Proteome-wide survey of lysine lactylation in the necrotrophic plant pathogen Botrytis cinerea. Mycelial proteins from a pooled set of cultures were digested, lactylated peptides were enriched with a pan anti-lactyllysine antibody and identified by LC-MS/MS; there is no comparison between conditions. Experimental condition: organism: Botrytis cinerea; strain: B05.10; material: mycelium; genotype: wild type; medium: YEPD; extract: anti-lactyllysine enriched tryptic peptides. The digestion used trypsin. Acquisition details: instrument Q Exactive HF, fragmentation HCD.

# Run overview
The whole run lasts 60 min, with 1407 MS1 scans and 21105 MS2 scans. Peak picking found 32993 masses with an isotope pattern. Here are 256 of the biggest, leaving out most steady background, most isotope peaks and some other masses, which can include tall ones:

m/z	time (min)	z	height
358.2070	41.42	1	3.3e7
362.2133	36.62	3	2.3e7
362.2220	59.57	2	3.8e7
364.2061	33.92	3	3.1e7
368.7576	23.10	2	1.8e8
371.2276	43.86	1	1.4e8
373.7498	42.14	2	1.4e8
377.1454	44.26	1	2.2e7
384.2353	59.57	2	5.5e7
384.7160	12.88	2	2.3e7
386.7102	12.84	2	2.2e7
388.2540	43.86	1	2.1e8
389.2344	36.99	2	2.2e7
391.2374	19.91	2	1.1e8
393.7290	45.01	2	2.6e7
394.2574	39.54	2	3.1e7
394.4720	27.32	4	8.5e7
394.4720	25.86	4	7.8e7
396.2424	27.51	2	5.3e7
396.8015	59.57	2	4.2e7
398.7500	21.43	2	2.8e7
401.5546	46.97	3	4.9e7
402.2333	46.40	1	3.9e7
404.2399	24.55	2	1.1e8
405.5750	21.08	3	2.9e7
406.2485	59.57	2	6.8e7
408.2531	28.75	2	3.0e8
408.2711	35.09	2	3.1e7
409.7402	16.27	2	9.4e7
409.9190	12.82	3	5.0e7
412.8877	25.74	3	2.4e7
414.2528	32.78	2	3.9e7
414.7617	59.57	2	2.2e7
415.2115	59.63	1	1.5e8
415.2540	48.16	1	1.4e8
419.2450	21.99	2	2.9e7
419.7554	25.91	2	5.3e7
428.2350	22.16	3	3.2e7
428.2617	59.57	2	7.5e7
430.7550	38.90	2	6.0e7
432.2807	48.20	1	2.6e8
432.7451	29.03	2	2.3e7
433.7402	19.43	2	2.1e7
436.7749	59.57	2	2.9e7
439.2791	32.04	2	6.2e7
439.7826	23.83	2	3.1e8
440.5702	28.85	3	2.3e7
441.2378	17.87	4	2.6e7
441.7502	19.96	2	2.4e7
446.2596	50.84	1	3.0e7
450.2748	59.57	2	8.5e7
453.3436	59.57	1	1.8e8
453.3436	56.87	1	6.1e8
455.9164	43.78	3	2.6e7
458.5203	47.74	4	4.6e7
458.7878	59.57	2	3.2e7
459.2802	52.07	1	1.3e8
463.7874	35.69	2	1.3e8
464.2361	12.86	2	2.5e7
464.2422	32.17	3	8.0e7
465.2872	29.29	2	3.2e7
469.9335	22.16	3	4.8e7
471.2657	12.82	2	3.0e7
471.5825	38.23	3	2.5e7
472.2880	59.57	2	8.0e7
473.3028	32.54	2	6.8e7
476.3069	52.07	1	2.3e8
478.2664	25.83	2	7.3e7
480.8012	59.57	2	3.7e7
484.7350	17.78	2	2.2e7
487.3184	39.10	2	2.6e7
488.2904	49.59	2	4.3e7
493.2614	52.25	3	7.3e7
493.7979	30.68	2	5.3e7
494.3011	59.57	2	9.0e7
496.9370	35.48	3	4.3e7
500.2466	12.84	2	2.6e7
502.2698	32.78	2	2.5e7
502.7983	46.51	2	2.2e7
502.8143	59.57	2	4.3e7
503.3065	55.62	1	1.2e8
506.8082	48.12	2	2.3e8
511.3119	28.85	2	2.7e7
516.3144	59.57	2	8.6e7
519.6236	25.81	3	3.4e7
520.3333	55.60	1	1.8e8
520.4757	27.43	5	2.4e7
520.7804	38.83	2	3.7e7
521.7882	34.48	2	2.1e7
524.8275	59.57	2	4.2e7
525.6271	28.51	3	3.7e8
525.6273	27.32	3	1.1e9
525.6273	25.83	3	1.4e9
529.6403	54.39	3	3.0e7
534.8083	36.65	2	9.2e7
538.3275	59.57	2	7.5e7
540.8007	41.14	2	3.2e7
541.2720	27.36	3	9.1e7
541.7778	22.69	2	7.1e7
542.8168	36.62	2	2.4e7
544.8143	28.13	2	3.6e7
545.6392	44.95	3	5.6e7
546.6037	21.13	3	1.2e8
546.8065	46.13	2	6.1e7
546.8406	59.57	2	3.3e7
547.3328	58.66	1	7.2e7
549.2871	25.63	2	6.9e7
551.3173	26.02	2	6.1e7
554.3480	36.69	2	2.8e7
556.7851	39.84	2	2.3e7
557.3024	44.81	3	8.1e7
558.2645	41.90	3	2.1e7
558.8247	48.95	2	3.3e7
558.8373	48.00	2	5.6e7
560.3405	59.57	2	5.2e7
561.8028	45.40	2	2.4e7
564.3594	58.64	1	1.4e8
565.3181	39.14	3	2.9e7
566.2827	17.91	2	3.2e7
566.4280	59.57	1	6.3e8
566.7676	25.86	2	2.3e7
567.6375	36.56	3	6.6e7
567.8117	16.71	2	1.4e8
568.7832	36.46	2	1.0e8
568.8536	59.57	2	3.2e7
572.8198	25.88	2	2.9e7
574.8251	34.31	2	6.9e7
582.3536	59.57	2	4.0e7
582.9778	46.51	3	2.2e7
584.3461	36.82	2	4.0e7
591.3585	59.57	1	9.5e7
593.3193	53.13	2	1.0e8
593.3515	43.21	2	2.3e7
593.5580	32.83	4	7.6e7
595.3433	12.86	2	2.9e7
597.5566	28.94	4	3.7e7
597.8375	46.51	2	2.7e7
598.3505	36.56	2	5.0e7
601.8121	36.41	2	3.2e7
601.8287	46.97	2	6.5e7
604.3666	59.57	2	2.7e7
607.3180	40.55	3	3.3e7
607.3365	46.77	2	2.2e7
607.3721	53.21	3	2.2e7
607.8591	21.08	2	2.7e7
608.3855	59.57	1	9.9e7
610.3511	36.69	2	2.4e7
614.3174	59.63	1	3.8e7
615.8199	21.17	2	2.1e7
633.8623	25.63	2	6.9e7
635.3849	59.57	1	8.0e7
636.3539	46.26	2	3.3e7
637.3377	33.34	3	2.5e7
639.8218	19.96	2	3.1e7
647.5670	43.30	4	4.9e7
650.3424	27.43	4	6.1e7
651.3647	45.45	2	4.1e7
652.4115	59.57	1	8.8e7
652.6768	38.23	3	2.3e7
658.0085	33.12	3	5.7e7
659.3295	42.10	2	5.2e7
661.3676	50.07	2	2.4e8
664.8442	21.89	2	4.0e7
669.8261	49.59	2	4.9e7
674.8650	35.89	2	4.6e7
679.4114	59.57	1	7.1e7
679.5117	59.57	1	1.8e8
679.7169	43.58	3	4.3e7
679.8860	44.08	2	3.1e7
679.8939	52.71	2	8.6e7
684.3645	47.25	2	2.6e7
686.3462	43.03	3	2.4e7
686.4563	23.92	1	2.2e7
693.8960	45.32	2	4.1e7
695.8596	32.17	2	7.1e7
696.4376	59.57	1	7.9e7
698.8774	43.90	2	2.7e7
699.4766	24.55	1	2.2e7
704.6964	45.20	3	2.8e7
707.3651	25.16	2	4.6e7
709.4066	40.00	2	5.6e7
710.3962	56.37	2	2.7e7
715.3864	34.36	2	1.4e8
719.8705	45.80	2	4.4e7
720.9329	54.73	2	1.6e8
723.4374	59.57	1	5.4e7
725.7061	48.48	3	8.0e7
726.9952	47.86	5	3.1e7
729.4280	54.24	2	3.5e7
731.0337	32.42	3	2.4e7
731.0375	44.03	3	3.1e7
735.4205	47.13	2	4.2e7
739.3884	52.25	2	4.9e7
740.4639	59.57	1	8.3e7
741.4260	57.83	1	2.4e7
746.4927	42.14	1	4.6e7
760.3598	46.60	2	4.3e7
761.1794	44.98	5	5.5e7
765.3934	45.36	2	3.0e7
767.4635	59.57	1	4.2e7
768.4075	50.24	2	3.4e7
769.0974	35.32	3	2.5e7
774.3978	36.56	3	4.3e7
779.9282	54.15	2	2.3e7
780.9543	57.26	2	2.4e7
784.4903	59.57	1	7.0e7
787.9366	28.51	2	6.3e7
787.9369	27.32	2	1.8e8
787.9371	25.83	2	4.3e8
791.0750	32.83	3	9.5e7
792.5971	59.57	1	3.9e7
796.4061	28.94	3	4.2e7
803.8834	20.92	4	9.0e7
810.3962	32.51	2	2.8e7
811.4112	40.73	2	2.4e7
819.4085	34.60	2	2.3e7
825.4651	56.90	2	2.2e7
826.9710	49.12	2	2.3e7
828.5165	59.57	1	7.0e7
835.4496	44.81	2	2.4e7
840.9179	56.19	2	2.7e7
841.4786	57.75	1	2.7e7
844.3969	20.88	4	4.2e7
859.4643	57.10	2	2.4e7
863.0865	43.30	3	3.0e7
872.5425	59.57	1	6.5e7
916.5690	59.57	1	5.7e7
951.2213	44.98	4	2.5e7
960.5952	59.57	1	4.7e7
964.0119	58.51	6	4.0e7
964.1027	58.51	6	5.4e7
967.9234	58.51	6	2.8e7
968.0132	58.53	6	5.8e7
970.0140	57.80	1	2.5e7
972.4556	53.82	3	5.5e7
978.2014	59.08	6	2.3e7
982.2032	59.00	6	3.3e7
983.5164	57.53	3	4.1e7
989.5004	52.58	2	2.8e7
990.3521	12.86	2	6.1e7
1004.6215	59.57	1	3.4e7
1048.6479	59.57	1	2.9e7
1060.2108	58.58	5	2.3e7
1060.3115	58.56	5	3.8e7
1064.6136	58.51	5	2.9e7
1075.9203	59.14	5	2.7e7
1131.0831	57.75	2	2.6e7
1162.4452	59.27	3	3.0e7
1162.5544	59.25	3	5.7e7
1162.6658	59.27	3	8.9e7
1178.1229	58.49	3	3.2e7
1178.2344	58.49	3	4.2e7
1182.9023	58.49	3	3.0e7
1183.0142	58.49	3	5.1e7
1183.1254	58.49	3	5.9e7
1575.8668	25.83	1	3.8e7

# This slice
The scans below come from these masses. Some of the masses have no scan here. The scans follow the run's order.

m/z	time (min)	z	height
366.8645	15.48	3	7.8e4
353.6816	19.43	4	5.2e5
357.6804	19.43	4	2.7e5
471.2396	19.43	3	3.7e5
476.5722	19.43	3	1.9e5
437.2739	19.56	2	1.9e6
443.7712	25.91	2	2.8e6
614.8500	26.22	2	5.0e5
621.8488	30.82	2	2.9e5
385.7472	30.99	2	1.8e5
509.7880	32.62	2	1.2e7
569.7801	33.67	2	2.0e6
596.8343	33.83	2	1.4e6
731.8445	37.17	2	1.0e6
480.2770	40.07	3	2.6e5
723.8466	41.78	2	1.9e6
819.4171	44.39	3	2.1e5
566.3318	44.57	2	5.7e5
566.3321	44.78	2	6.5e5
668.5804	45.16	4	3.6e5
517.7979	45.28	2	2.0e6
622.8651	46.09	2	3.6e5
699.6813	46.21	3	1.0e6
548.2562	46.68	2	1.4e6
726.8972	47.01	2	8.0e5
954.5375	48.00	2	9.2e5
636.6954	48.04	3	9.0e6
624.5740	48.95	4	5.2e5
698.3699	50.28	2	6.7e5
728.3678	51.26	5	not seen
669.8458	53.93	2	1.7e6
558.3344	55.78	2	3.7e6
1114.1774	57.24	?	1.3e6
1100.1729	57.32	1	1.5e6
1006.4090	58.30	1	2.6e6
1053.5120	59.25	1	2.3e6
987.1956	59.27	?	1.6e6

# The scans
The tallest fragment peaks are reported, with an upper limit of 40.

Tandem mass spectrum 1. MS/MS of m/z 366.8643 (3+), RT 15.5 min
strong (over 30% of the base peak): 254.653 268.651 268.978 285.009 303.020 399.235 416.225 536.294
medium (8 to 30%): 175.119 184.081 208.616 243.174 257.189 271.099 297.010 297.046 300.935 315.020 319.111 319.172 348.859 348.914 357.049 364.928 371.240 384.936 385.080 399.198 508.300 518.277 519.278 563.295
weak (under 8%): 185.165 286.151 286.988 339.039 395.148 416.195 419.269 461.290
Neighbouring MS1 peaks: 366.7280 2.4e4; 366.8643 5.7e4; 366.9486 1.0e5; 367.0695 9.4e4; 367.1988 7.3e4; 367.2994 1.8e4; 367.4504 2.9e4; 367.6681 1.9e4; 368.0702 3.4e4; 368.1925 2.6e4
Sequence: REIHFPSGR, probability 99%
Peak annotations: y1 (175.119), y3 (319.172), y4 (416.225), y4^2 (208.616), y5 (563.295), b2 (286.151), b3 (399.235), b4 (536.294), b4^2 (268.651), y4-17 (399.198), a3 (371.240), a4 (508.300)

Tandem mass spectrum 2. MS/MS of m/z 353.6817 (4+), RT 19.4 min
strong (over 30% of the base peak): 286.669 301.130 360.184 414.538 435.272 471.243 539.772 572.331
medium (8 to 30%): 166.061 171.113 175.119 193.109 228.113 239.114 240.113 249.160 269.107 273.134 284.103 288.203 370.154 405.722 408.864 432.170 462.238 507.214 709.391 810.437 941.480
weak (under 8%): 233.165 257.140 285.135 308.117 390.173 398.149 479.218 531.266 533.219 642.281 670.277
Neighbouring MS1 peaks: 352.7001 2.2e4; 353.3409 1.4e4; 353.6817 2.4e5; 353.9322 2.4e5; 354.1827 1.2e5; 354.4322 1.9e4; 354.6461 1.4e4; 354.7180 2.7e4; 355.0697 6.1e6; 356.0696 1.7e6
Sequence: GLYHMTHHFIR, probability 99%
Peak annotations: y1 (175.119), y2 (288.203), y3 (435.272), y4 (572.331), y4^2 (286.669), y5 (709.391), y6 (810.437), y6^2 (405.722), y7 (941.480), y8^2 (539.772), y8^3 (360.184), y9^3 (414.538), b2 (171.113), y7-18^2 (462.238), p^3 (471.243), int TH (239.114), int HF-28 (257.140), int HM (269.107), int YH-28 (273.134), int HF (285.135), int YH (301.130), int HMT (370.154), int YHM (432.170), int HMTH (507.214), int YHMT (533.219)

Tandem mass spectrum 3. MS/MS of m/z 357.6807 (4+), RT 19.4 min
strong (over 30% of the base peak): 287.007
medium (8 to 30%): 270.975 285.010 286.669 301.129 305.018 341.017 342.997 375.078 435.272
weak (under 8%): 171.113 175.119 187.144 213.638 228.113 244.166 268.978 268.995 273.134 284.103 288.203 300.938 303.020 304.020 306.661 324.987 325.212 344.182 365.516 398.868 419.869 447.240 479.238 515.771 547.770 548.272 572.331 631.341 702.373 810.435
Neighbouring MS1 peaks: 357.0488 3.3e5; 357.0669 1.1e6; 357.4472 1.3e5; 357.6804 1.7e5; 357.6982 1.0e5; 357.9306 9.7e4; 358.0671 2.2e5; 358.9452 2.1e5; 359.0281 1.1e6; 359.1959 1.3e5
Against scan 2, the neutral mass is about 16.00 Da heavier. The peaks in common include that scan's b2, y1, y2, y3, y4, y4^2 and y6. Shifted by that mass, divided by the ion's charge: scan 2's y8^2 to 547.770, y8^3 to 365.516, y9^3 to 419.869.
Sequence: GLYHM[Oxidation]THHFIR, probability 99%
Peak annotations: y1 (175.119), y2 (288.203), y3 (435.272), y4 (572.331), y4^2 (286.669), y6 (810.435), y7^2 (479.238), y8^2 (547.770), y8^3 (365.516), y9^3 (419.869), b2 (171.113), y7-64^2 (447.240), y8-64^2 (515.771), y8^2 13C (548.272)

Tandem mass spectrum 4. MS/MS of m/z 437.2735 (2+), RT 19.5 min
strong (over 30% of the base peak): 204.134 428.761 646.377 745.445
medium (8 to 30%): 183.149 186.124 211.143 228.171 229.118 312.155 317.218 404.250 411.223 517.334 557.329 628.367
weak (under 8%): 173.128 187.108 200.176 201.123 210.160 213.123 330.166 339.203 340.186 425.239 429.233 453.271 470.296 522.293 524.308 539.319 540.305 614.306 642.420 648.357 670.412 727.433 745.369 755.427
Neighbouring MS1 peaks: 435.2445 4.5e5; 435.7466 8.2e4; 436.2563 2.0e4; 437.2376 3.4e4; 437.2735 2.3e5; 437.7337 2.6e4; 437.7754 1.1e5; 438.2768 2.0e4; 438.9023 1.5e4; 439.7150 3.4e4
Sequence: KVELSIGK, probability 99%
Peak annotations: y2 (204.134), y3 (317.218), y4 (404.250), y5 (517.334), y6 (646.377), y7 (745.445), b2 (228.171), b4 (470.296), b5 (557.329), b6 (670.412), b7 (727.433), y2-18 (186.124), y2-17 (187.108), y6-18 (628.367), b2-18 (210.160), b2-17 (211.143), b3-18 (339.203), b3-17 (340.186), b4-17 (453.271), b5-18 (539.319), b5-17 (540.305), a2 (200.176), a6 (642.420), p-17^2 (428.761), int LS-28 (173.128), int LS (201.123), int VE (229.118), int ELS-18 (312.155), int ELS (330.166), int VELS (429.233)

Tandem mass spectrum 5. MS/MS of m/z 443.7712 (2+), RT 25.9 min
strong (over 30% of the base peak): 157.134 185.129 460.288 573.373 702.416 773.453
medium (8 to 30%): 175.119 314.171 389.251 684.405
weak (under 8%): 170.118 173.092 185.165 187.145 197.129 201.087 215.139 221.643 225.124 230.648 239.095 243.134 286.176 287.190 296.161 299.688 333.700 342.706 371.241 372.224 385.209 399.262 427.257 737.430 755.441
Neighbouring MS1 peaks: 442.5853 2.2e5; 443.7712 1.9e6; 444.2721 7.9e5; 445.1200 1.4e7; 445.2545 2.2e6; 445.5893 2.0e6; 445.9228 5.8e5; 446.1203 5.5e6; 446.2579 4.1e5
Sequence: LAELAK[hydroxyisobutyryl]R, probability 45% / IAEIAK[hydroxyisobutyryl]R, probability 45%
These differ only by I and L, which have the same mass.
Peak annotations (best match): y1 (175.119), y2 (389.251), y3 (460.288), y4 (573.373), y4^2 (287.190), y5 (702.416), y6 (773.453), b2 (185.129), b3 (314.171), b4 (427.257), y2-18 (371.241), y2-17 (372.224), y5-18 (684.405), y5-18^2 (342.706), y6-18 (755.441), b3-18 (296.161), a2 (157.134), a3 (286.176), a4 (399.262), int AE-28 (173.092), int AE (201.087), int EL-28 (215.139), int EL-18 (225.124), int EL (243.134), int AELA (385.209)

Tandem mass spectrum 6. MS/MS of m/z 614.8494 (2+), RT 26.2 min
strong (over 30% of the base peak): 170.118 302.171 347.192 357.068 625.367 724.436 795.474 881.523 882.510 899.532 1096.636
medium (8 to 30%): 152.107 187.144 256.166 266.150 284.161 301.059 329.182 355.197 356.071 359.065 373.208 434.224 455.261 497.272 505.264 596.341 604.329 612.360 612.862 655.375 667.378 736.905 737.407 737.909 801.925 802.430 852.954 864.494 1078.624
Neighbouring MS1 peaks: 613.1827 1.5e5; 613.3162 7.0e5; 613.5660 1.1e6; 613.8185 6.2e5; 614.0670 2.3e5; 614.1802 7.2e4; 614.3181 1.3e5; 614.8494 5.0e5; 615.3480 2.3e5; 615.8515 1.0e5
Sequence: KPSAAGLVASK[hydroxyisobutyryl]N, probability 90%
Peak annotations: y2 (347.192), y3 (434.224), y4 (505.264), y5 (604.329), b5 (455.261), b7 (625.367), b8 (724.436), b9 (795.474), b10 (882.510), b11 (1096.636), y2-18 (329.182), b10-18 (864.494), b11-18 (1078.624), int SK[hydroxyisobutyryl]-18 (284.161), int SK[hydroxyisobutyryl] (302.171), int ASK[hydroxyisobutyryl]-18 (355.197), int ASK[hydroxyisobutyryl] (373.208), int PSAAGL (497.272)

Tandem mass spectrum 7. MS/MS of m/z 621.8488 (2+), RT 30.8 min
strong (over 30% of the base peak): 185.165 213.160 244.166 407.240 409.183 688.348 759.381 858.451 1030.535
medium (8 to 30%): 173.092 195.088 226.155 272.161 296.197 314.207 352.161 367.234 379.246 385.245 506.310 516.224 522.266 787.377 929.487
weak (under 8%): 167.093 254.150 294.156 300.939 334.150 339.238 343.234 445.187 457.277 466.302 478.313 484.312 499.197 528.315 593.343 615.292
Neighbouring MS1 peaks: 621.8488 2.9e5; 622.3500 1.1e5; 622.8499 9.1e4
Sequence: LVTAVAC[Carbamidomethyl]ANVPK, probability 99%
Peak annotations: y2 (244.166), y3 (343.234), y4 (457.277), y5 (528.315), y6 (688.348), y7 (759.381), y8 (858.451), y9 (929.487), y10 (1030.535), b2 (213.160), b3 (314.207), b4 (385.245), b5 (484.312), y2-18 (226.155), b3-18 (296.197), b4-18 (367.234), b5-18 (466.302), a2 (185.165), int TA (173.092), int VTA-18 (254.150), int VTA (272.161), int C[Carbamidomethyl]ANV (445.187)

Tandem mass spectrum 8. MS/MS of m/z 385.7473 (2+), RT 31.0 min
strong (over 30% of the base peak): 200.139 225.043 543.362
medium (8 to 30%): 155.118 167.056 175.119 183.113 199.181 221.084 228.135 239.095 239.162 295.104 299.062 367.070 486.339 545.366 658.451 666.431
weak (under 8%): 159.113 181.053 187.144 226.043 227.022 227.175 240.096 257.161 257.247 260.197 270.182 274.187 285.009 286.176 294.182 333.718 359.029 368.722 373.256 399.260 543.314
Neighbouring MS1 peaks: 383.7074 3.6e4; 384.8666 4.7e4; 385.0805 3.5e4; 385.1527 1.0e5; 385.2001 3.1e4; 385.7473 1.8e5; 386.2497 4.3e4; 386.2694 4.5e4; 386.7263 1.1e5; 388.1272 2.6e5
Sequence: NIGLVVR, probability 90%
Peak annotations: y1 (175.119), y2 (274.187), y3 (373.256), y4 (486.339), y5 (543.362), b2 (228.135), a2 (200.139), a3 (257.161), int GLV (270.182)

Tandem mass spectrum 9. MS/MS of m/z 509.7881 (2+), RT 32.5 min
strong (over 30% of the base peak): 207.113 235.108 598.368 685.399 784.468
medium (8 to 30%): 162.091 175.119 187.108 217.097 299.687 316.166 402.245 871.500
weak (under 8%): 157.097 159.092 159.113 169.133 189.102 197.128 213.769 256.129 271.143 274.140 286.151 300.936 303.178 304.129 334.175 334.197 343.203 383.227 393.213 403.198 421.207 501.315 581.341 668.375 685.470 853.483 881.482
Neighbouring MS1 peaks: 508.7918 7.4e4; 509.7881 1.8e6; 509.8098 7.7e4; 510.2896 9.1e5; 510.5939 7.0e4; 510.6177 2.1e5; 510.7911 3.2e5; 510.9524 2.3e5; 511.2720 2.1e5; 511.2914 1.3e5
Sequence: FSVSPVVQR, probability 99%
Peak annotations: y1 (175.119), y2 (303.178), y3 (402.245), y4 (501.315), y5 (598.368), y5^2 (299.687), y6 (685.399), y6^2 (343.203), y7 (784.468), y8 (871.500), b2 (235.108), b3 (334.175), b4 (421.207), y2-17 (286.151), y5-17 (581.341), y6-17 (668.375), y6-18^2 (334.197), y8-18 (853.483), b2-18 (217.097), b3-18 (316.166), b4-18 (403.198), a2 (207.113), a4 (393.213), int SV-28 (159.113), int PV-28 (169.133), int SV (187.108), int PV (197.128), int SVS-18 (256.129), int SVS (274.140), int VSPV (383.227)

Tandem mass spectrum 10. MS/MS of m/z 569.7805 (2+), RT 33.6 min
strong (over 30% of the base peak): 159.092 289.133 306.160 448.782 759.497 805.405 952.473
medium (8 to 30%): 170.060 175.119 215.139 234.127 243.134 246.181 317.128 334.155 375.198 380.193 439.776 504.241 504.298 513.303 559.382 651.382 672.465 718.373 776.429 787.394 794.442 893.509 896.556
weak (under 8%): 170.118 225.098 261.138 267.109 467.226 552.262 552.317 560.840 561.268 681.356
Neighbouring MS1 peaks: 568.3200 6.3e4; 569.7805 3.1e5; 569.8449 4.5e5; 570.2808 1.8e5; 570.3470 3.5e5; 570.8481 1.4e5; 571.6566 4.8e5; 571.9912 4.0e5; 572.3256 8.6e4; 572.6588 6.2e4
Sequence: WFSK[hydroxyisobutyryl]EAER, probability 90%
Peak annotations: y1 (175.119), y3 (375.198), y4 (504.241), y5 (718.373), y6 (805.405), y7 (952.473), b2 (334.155), y6-18 (787.394), a2 (306.160), p-17^2 (561.268), imm W (159.092)

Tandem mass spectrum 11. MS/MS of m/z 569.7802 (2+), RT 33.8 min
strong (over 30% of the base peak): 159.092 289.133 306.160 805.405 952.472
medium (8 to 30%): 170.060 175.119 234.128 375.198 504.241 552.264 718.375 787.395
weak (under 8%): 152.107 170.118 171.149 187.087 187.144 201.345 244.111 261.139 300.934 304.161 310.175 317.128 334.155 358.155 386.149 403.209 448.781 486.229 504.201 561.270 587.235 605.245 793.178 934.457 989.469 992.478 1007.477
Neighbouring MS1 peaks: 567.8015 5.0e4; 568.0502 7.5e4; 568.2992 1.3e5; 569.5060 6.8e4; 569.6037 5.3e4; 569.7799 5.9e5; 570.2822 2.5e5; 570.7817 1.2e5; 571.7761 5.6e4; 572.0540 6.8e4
Same precursor as scan 10 and at about the same time. Shared peaks include that scan's b2, y1, y3, y4, y5, y6 and y7.
Sequence: WFSK[hydroxyisobutyryl]EAER, probability 90%
Peak annotations: y1 (175.119), y2 (304.161), y3 (375.198), y4 (504.241), y5 (718.375), y6 (805.405), y6^2 (403.209), y7 (952.472), b2 (334.155), y4-18 (486.229), y4-17^2 (244.111), y6-18 (787.395), y7-18 (934.457), a2 (306.160), p-17^2 (561.270), imm W (159.092)

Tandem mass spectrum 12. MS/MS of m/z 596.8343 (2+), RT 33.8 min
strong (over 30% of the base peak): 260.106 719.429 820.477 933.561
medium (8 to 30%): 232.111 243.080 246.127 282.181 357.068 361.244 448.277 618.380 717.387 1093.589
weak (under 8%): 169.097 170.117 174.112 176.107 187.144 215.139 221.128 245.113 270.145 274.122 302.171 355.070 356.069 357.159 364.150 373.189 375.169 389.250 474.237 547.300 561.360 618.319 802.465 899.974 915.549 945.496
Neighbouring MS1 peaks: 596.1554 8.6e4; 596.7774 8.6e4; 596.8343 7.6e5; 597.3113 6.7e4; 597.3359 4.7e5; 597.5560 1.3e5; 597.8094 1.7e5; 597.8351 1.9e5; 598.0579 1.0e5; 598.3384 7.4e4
Sequence: VC[Carbamidomethyl]ITTGLSK[hydroxyisobutyryl]K, probability 85%
Peak annotations: y2 (361.244), y3 (448.277), y4 (561.360), y5 (618.380), y6 (719.429), y7 (820.477), y8 (933.561), y9 (1093.589), y9^2 (547.300), b2 (260.106), b3 (373.189), b4 (474.237), y7-18 (802.465), y8-18 (915.549), a2 (232.111), int IT-28 (187.144), int IT (215.139), int C[Carbamidomethyl]I-28 (246.127), int C[Carbamidomethyl]I (274.122), int SK[hydroxyisobutyryl] (302.171), int C[Carbamidomethyl]IT-18 (357.159), int C[Carbamidomethyl]IT (375.169)

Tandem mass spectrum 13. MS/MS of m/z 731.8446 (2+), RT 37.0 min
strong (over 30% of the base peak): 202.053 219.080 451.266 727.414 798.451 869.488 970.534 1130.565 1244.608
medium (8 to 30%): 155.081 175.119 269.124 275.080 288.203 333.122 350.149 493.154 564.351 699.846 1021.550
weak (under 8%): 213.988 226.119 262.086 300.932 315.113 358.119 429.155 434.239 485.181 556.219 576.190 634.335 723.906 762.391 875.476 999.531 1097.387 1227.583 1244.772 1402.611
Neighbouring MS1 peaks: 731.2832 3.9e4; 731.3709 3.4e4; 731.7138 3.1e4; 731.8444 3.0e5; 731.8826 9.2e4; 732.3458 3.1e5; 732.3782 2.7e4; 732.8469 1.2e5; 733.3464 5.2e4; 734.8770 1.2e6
Sequence: AM[Oxidation]NC[Carbamidomethyl]TAAYIYIR, probability 99%
Peak annotations: y1 (175.119), y2 (288.203), y3 (451.266), y4 (564.351), y5 (727.414), y6 (798.451), y7 (869.488), y8 (970.534), y9 (1130.565), y10 (1244.608), b2 (219.080), b3 (333.122), b4 (493.154), y3-17 (434.239), y10-17 (1227.583), b2-64 (155.081), b3-64 (269.124), b3-18 (315.113), b4-64 (429.155), b5-18 (576.190), p-64^2 (699.846), int M[Oxidation]N (262.086), int NC[Carbamidomethyl] (275.080)

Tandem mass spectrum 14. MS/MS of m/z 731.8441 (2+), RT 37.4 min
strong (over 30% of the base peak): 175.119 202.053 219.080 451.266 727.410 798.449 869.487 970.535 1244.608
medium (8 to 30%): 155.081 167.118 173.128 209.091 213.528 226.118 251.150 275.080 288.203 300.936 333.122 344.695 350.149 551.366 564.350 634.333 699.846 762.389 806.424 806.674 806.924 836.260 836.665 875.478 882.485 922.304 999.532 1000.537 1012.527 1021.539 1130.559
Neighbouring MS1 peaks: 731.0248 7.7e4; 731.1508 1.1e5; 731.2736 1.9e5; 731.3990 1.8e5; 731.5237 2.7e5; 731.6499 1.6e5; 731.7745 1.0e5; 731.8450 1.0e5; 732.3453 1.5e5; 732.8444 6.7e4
The same precursor as scan 13 and at about the same time. The peaks in common include that scan's y3, y4, y5, y6, y7, y8, y9 and y10.
Sequence: AM[Oxidation]NC[Carbamidomethyl]TAAYIYIR, probability 99%
Peak annotations: y1 (175.119), y2 (288.203), y3 (451.266), y4 (564.350), y5 (727.410), y6 (798.449), y7 (869.487), y8 (970.535), y9 (1130.559), y10 (1244.608), b2 (219.080), b3 (333.122), b2-64 (155.081), p-64^2 (699.846), int NC[Carbamidomethyl] (275.080)

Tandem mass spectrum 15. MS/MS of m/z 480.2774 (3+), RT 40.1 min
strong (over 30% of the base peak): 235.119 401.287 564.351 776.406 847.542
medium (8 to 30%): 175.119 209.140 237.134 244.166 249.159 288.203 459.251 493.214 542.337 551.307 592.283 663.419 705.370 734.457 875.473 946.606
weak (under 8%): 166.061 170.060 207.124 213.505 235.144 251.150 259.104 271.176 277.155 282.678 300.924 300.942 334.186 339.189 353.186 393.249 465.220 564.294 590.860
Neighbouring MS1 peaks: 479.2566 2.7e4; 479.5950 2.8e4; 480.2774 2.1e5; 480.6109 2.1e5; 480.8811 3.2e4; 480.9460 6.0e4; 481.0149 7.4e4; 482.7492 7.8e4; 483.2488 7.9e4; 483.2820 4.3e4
Sequence: SGNPHVLAVYLIR, probability 99%
Peak annotations: y1 (175.119), y2 (288.203), y3 (401.287), y4 (564.351), y4^2 (282.678), y5 (663.419), y6 (734.457), y7 (847.542), y8 (946.606), y9^2 (542.337), y10^2 (590.860), b3 (259.104), b5 (493.214), b6 (592.283), b7 (705.370), b7^2 (353.186), b8 (776.406), b9 (875.473), y2-17 (271.176), a5 (465.220), int PH-28 (207.124), int HV-28 (209.140), int PH (235.119), int HV (237.134), int YL-28 (249.159), int YL (277.155), int PHV (334.186)

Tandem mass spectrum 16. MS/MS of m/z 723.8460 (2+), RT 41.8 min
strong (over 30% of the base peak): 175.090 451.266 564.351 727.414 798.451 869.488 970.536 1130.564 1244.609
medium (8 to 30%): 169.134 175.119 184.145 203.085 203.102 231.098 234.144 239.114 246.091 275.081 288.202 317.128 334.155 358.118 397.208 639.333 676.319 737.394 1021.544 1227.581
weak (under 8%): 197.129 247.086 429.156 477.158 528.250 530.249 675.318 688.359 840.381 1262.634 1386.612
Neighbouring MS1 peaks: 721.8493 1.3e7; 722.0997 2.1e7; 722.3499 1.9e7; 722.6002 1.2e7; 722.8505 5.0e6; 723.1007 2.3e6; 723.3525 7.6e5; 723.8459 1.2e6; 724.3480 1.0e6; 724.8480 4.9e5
Against scan 14, this peptide measures about 16.00 Da lighter. The peaks in common include scan 14's y3, y4, y5, y6, y7, y8, y9 and y10. Shifted by that mass: that scan's b2 to 203.085, b3 to 317.128.
Sequence: AMNC[Carbamidomethyl]TAAYIYIR, probability 99%
Peak annotations: y1 (175.119), y2 (288.202), y3 (451.266), y4 (564.351), y5 (727.414), y6 (798.451), y7 (869.488), y8 (970.536), y9 (1130.564), y10 (1244.609), b2 (203.085), b3 (317.128), b4 (477.158), y10-17 (1227.581), a2 (175.090), int MN (246.091), int NC[Carbamidomethyl]-28 (247.086), int NC[Carbamidomethyl] (275.081)

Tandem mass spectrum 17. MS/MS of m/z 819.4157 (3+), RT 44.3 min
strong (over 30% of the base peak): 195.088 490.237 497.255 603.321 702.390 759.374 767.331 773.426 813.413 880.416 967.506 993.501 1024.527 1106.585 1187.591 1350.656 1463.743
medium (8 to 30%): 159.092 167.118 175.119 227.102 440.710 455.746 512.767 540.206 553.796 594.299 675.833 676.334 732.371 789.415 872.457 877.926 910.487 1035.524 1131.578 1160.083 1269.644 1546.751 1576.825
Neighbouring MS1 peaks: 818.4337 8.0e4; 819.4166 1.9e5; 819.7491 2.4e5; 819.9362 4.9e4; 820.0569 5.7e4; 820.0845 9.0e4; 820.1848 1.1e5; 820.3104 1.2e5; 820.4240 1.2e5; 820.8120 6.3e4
Sequence: HGTEDNLIIIYYGGHAVINNSR, probability 99%
Peak annotations: y1 (175.119), y4 (490.237), y5 (603.321), y6 (702.390), y7 (773.426), y8 (910.487), y8^2 (455.746), y9 (967.506), y10 (1024.527), y10^2 (512.767), y11 (1187.591), y11^2 (594.299), y12 (1350.656), y12^2 (675.833), y13 (1463.743), y13^2 (732.371), y14 (1576.825), y20^2 (1131.578), y21^2 (1160.083), b2 (195.088), b5 (540.206), b7 (767.331), b8 (880.416), b8^2 (440.710), b9 (993.501), b9^2 (497.255), b10 (1106.585), b10^2 (553.796), b11 (1269.644), b14 (1546.751), b16^2 (877.926), p-18^3 (813.413), y12^2 13C (676.334)

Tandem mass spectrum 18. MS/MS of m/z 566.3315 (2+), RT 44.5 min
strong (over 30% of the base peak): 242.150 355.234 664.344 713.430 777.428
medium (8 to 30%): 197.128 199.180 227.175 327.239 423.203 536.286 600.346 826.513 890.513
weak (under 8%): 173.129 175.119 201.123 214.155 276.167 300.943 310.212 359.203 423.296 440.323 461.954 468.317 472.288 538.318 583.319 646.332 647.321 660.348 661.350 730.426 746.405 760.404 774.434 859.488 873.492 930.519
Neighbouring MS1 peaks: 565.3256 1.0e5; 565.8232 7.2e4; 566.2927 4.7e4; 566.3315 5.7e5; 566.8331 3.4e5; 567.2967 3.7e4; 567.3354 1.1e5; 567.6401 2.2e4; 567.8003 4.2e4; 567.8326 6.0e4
Sequence: GALILQLM[Oxidation]TR, probability 99%
Peak annotations: y1 (175.119), y2 (276.167), y3 (423.203), y4 (536.286), y5 (664.344), y6 (777.428), y7 (890.513), b3 (242.150), b4 (355.234), b5 (468.317), y3-64 (359.203), y4-64 (472.288), y5-64 (600.346), y5-18 (646.332), y5-17 (647.321), y6-64 (713.430), y6-17 (760.404), y7-64 (826.513), y7-17 (873.492), a3 (214.155), a4 (327.239), a5 (440.323), int LI-28 (199.180), int LI (227.175)

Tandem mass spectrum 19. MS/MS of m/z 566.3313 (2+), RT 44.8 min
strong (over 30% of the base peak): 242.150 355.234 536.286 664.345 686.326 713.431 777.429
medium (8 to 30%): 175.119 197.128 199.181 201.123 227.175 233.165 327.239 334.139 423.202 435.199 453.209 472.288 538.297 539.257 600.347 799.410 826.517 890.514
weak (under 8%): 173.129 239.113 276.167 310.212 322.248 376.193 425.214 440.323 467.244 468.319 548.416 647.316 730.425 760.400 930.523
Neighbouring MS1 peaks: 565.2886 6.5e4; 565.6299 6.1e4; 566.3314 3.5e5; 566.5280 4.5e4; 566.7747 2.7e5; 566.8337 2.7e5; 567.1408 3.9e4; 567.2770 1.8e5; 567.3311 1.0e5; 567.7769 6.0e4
The same precursor as scan 18 and at about the same time. Recurring here: scan 18's b5, y1, y2, y3, y4, y5, y6 and y7.
Sequence: GALILQLM[Oxidation]TR, probability 99%
Peak annotations: y1 (175.119), y2 (276.167), y3 (423.202), y4 (536.286), y5 (664.345), y6 (777.429), y7 (890.514), b3 (242.150), b4 (355.234), b5 (468.319), y4-64 (472.288), y5-64 (600.347), y5-17 (647.316), y6-64 (713.431), y6-17 (760.400), y7-64 (826.517), a4 (327.239), a5 (440.323), int LI-28 (199.181), int LI (227.175)

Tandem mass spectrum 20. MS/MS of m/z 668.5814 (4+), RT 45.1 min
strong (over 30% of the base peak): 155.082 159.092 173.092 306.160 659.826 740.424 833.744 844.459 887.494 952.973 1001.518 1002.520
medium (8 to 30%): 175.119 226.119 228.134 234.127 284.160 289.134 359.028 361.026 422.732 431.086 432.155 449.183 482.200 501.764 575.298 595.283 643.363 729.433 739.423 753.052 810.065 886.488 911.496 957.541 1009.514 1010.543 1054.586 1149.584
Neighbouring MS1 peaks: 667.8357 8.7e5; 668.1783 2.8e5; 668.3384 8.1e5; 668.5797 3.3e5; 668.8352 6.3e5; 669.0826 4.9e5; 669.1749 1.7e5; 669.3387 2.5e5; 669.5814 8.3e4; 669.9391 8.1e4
Sequence: FDLGALLNLHGESN[Deamidated]TDEQGQKVER, probability 30% / FDLGALLNLHGESNTDEQGQKVER as its M+1 isotope, probability 15% / FDLGALLN[Deamidated]LHGESNTDEQGQKVER, probability 10%
The extra dalton could be deamidation or an isotope peak.
Peak annotations (best match): y1 (175.119), y7^2 (422.732), b8 (844.459), b9 (957.541)

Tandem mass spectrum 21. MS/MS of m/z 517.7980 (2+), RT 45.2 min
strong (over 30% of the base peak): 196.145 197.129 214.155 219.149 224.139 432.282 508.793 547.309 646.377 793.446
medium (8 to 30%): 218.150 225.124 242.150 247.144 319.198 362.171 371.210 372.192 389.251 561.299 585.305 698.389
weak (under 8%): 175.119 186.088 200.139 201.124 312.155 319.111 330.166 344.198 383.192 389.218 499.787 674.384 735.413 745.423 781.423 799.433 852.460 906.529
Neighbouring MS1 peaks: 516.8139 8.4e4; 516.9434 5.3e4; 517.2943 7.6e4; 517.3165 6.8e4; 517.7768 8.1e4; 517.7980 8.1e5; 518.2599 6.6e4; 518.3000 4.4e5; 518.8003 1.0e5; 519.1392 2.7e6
Sequence: QLFVDLTAK, probability 99%
Peak annotations: y2 (218.150), y3 (319.198), y4 (432.282), y5 (547.309), y6 (646.377), y7 (793.446), y8 (906.529), b2 (242.150), b3 (389.218), y2-18 (200.139), y2-17 (201.124), b2-18 (224.139), b2-17 (225.124), b3-18 (371.210), b3-17 (372.192), b5-18 (585.305), b6-18 (698.389), b7-18 (799.433), a2 (214.155), p-18^2 (508.793), int FV-28 (219.149), int FV (247.144), int DLT-18 (312.155), int DLT (330.166), int FVD (362.171)

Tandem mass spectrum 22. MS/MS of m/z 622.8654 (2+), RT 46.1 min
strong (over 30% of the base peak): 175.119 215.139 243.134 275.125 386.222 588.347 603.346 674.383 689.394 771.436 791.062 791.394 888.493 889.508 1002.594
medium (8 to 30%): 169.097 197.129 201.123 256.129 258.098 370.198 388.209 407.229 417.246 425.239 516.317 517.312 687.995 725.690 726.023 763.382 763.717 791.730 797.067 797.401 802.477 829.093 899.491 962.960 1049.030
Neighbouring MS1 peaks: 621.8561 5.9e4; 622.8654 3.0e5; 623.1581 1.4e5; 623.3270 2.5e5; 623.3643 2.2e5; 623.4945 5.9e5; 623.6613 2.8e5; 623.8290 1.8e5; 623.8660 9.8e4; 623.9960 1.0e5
Sequence: EIISLTAQITR, probability 99%
Peak annotations: y1 (175.119), y4 (517.312), y5 (588.347), y6 (689.394), y7 (802.477), y8 (889.508), y9 (1002.594), b2 (243.134), b4-18 (425.239), a2 (215.139), int IS (201.123)
Probable co-eluting peptide: HHIFFNNTGFHNHIAHHLLTLYGLGAPASVIER (6+), giving b2 (275.125), b3 (388.209), y3 (417.246), y4 (516.317), y5 (603.346), y6 (674.383), y7 (771.436), y9 (899.491)

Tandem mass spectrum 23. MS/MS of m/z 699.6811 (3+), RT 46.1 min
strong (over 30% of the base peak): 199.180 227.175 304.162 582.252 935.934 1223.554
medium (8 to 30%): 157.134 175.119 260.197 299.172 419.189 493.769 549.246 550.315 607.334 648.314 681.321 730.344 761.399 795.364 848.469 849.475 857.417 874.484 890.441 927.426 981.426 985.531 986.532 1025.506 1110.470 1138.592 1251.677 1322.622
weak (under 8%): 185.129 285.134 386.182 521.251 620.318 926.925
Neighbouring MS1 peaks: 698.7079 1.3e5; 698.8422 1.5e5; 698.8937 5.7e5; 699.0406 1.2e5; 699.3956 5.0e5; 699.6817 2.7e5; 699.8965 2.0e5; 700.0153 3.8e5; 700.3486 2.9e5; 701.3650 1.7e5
Sequence: IIYTFHVIEGENVYDER, probability 99%
Peak annotations: y1 (175.119), y2 (304.162), y3 (419.189), y4 (582.252), y5 (681.321), y6 (795.364), y8 (981.426), y9 (1110.470), y10 (1223.554), y11 (1322.622), y12^2 (730.344), y15^2 (935.934), b2 (227.175), b7 (874.484), y15-18^2 (926.925), y15-17^2 (927.426), a2 (199.180), int FH (285.134), int TFH (386.182), int YTFH (549.246)

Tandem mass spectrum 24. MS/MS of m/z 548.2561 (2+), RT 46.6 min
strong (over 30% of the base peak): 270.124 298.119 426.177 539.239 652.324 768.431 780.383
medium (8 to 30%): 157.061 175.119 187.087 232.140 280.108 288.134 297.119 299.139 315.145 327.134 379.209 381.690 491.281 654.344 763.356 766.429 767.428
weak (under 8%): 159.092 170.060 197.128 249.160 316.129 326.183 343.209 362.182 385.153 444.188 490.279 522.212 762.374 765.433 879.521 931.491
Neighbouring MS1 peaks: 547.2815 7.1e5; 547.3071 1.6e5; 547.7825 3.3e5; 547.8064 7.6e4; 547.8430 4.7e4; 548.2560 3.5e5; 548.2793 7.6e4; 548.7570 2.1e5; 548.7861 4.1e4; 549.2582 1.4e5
Sequence: EWQIC[Carbamidomethyl]FGR, probability 99%
Peak annotations: y1 (175.119), y2 (232.140), y3 (379.209), y4 (539.239), y4^2 (270.124), y5 (652.324), y6 (780.383), b2 (316.129), b3 (444.188), y3-17 (362.182), y4-17 (522.212), y6-17 (763.356), b2-18 (298.119), b3-18 (426.177), a2 (288.134), int WQ (315.145), imm W (159.092)

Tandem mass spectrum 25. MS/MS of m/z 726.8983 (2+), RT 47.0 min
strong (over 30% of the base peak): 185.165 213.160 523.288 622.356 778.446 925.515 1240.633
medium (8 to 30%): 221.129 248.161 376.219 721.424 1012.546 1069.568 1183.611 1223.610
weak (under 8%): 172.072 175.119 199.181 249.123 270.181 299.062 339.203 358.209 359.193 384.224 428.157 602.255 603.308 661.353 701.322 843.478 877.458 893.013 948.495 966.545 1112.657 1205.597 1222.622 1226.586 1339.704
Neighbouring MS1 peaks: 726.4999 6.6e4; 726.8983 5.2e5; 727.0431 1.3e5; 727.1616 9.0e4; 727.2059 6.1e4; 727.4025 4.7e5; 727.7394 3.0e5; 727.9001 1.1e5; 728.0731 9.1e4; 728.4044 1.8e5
Sequence: IVGNGSFGVVFQTK, probability 99%
Peak annotations: y2 (248.161), y3 (376.219), y4 (523.288), y5 (622.356), y6 (721.424), y7 (778.446), y8 (925.515), y9 (1012.546), y10 (1069.568), y11 (1183.611), y12 (1240.633), y13 (1339.704), b2 (213.160), b3 (270.181), b4 (384.224), y3-18 (358.209), y3-17 (359.193), y12-18 (1222.622), y12-17 (1223.610), y13-18^2 (661.353), a2 (185.165), int GN (172.072)

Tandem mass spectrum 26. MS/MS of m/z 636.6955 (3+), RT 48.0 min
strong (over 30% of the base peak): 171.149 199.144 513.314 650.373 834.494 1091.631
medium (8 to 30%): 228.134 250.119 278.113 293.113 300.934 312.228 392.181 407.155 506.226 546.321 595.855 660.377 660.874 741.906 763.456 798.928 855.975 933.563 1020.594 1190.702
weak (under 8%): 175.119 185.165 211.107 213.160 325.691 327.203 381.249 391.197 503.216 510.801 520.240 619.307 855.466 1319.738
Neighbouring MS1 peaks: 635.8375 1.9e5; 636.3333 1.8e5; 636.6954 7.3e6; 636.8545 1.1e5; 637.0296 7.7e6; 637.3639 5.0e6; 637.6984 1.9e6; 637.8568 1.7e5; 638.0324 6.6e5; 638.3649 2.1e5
Sequence: VVLNYEVASVAIHPLQR, probability 99%
Peak annotations: y1 (175.119), y4 (513.314), y5 (650.373), y5^2 (325.691), y6 (763.456), y7 (834.494), y8 (933.563), y9 (1020.594), y9^2 (510.801), y10 (1091.631), y10^2 (546.321), y11 (1190.702), y11^2 (595.855), y12 (1319.738), y12^2 (660.377), y13^2 (741.906), y14^2 (798.928), y15^2 (855.466), b2 (199.144), b3 (312.228), a2 (171.149), int VL-28 (185.165), int VL (213.160), int LN (228.134), int NY-28 (250.119), int NY (278.113), int YE (293.113), int VLN (327.203), int LNY (391.197), int YEV (392.181), int NYE (407.155), int NYEV (506.226), int LNYE (520.240), y12^2 13C (660.874), y15^2 13C (855.975)

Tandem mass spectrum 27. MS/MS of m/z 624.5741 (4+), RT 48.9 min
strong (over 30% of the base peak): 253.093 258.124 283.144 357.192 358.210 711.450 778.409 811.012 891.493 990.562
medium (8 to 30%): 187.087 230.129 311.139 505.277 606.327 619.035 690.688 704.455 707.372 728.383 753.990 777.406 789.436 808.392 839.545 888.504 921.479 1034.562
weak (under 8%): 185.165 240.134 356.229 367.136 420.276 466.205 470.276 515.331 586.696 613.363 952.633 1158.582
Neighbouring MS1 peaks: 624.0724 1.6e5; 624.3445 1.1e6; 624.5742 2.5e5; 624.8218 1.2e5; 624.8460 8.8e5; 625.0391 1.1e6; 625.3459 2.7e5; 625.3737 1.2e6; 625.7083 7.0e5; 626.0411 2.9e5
Sequence: YFLSRPEIGEEFHVELEK[hydroxyisobutyryl]GK as its M+2 isotope, probability 30% / YFLSRPEIGEEFHVELEKGK[hydroxyisobutyryl] as its M+2 isotope, probability 10%
Too few site-determining ions to place the modification firmly.
Peak annotations (best match): y6 (789.436), y7 (888.504), y17^3 (690.688), y18^3 (728.383), y19^3 (777.406), b2 (311.139), a2 (283.144)

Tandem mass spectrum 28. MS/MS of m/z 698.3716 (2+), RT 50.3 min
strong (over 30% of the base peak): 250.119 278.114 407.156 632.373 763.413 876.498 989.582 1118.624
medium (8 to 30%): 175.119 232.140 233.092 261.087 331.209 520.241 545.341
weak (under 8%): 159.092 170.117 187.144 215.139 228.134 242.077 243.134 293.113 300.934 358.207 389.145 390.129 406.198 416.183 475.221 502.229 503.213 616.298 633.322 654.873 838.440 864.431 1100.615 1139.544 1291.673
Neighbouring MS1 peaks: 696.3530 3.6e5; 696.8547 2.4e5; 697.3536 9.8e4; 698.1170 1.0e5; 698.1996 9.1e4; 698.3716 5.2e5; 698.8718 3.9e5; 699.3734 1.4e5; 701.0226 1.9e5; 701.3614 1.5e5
Sequence: NYELLMSK[hydroxyisobutyryl]VGR, probability 90%
Peak annotations: y1 (175.119), y2 (232.140), y3 (331.209), y4 (545.341), y5 (632.373), y6 (763.413), y7 (876.498), y8 (989.582), y9 (1118.624), b2 (278.114), b3 (407.156), b4 (520.241), b5 (633.322), y9-18 (1100.615), b2-17 (261.087), b3-18 (389.145), b3-17 (390.129), b4-18 (502.229), b4-17 (503.213), b5-17 (616.298), a2 (250.119), int EL-28 (215.139), int EL (243.134), int YE (293.113), int YEL (406.198)

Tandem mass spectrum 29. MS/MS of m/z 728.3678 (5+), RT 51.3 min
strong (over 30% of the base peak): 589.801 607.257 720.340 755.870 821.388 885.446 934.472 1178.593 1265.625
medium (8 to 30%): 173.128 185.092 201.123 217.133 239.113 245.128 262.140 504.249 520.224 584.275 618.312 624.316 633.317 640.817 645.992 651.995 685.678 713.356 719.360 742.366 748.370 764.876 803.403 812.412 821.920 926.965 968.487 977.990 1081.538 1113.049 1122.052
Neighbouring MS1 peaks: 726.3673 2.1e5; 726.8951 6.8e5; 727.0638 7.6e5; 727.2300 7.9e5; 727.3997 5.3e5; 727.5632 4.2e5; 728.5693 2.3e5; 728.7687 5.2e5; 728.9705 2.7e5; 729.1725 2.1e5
Sequence: unknown

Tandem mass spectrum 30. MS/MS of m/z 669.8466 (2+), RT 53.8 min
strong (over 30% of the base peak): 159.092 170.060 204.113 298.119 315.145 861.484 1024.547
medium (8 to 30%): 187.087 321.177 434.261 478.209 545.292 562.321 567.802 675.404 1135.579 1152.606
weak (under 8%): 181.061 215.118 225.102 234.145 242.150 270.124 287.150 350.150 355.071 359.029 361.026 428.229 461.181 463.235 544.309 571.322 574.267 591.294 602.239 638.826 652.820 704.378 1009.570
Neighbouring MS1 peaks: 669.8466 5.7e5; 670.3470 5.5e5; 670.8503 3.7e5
Sequence: WQYWLQLSSK, probability 99%
Peak annotations: y2 (234.145), y3 (321.177), y4 (434.261), y5 (562.321), y6 (675.404), y7 (861.484), y8 (1024.547), y9 (1152.606), b2 (315.145), b3 (478.209), y5-18 (544.309), y5-17 (545.292), y9-17 (1135.579), y9-18^2 (567.802), b2-17 (298.119), b3-17 (461.181), a2 (287.150), int LQ (242.150), int YW (350.150), int WLQ (428.229), int YWL (463.235), int QYWL (591.294), imm W (159.092)

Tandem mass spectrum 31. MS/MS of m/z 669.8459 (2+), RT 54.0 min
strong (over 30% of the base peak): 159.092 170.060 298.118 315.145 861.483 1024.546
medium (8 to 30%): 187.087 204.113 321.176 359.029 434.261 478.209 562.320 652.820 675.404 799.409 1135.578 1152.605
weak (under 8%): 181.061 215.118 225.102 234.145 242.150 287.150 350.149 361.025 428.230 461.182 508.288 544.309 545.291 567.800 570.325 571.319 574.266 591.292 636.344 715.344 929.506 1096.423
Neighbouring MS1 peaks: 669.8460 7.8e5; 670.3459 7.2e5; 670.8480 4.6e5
The same precursor as scan 30 and at about the same time. Recurring here: scan 30's y2, y3, y4, y5, y6, y7, y8 and y9.
Sequence: WQYWLQLSSK, probability 99%
Peak annotations: y2 (234.145), y3 (321.176), y4 (434.261), y5 (562.320), y6 (675.404), y7 (861.483), y8 (1024.546), y9 (1152.605), b2 (315.145), b3 (478.209), y5-18 (544.309), y5-17 (545.291), y9-17 (1135.578), y9-18^2 (567.800), b2-17 (298.118), b3-17 (461.182), a2 (287.150), int LQ (242.150), int YW (350.149), int WLQ (428.230), int QYWL (591.292), imm W (159.092)

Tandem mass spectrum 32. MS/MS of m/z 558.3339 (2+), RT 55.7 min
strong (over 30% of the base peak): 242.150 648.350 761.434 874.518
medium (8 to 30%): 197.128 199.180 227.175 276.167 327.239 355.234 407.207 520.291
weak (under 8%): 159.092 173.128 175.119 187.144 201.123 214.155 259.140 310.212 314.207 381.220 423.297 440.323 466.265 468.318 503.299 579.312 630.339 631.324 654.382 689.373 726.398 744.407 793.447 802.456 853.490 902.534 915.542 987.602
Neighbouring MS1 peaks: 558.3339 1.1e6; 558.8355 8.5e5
Relative to scan 19, the neutral mass is about 15.99 Da lighter. Shared peaks include scan 19's b3, b4, b5, y1 and y2. Moved by the same mass: scan 19's y3 to 407.207, y4 to 520.291, y5 to 648.350, y6 to 761.434, y7 to 874.518.
Sequence: GALILQLMTR, probability 99%
Peak annotations: y1 (175.119), y2 (276.167), y3 (407.207), y4 (520.291), y5 (648.350), y6 (761.434), y6^2 (381.220), y7 (874.518), y8 (987.602), b3 (242.150), b4 (355.234), b5 (468.318), y2-17 (259.140), y5-18 (630.339), y5-17 (631.324), y6-17 (744.407), a3 (214.155), a4 (327.239), a5 (440.323), int LI-28 (199.180), int LI (227.175)

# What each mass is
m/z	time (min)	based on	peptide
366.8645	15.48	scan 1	REIHFPSGR
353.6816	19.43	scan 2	GLYHMTHHFIR
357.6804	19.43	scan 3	GLYHM[Oxidation]THHFIR
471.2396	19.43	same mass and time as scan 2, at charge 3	GLYHMTHHFIR
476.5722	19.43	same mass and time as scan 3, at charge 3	GLYHM[Oxidation]THHFIR
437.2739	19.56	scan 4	KVELSIGK
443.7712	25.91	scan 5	LAELAK[hydroxyisobutyryl]R (I or L uncertain)
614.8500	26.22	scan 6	KPSAAGLVASK[hydroxyisobutyryl]N
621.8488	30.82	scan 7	LVTAVAC[Carbamidomethyl]ANVPK
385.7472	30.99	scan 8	NIGLVVR
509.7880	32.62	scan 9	FSVSPVVQR
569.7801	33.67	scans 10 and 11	WFSK[hydroxyisobutyryl]EAER
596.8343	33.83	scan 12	VC[Carbamidomethyl]ITTGLSK[hydroxyisobutyryl]K
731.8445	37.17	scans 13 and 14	AM[Oxidation]NC[Carbamidomethyl]TAAYIYIR
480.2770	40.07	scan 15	SGNPHVLAVYLIR
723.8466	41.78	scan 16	AMNC[Carbamidomethyl]TAAYIYIR
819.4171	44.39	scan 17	HGTEDNLIIIYYGGHAVINNSR
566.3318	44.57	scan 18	GALILQLM[Oxidation]TR
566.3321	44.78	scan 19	GALILQLM[Oxidation]TR
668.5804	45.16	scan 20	FDLGALLNLHGESN[Deamidated]TDEQGQKVER (only a guess)
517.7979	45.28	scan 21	QLFVDLTAK
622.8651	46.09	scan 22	EIISLTAQITR
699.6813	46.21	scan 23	IIYTFHVIEGENVYDER
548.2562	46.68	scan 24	EWQIC[Carbamidomethyl]FGR
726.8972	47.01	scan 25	IVGNGSFGVVFQTK
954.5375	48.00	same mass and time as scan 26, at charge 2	VVLNYEVASVAIHPLQR
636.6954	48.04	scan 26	VVLNYEVASVAIHPLQR
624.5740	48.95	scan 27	YFLSRPEIGEEFHVELEK[hydroxyisobutyryl]GK as its M+2 isotope (only a guess)
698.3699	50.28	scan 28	NYELLMSK[hydroxyisobutyryl]VGR
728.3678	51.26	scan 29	unassigned
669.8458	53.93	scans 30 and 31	WQYWLQLSSK
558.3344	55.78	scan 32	GALILQLMTR
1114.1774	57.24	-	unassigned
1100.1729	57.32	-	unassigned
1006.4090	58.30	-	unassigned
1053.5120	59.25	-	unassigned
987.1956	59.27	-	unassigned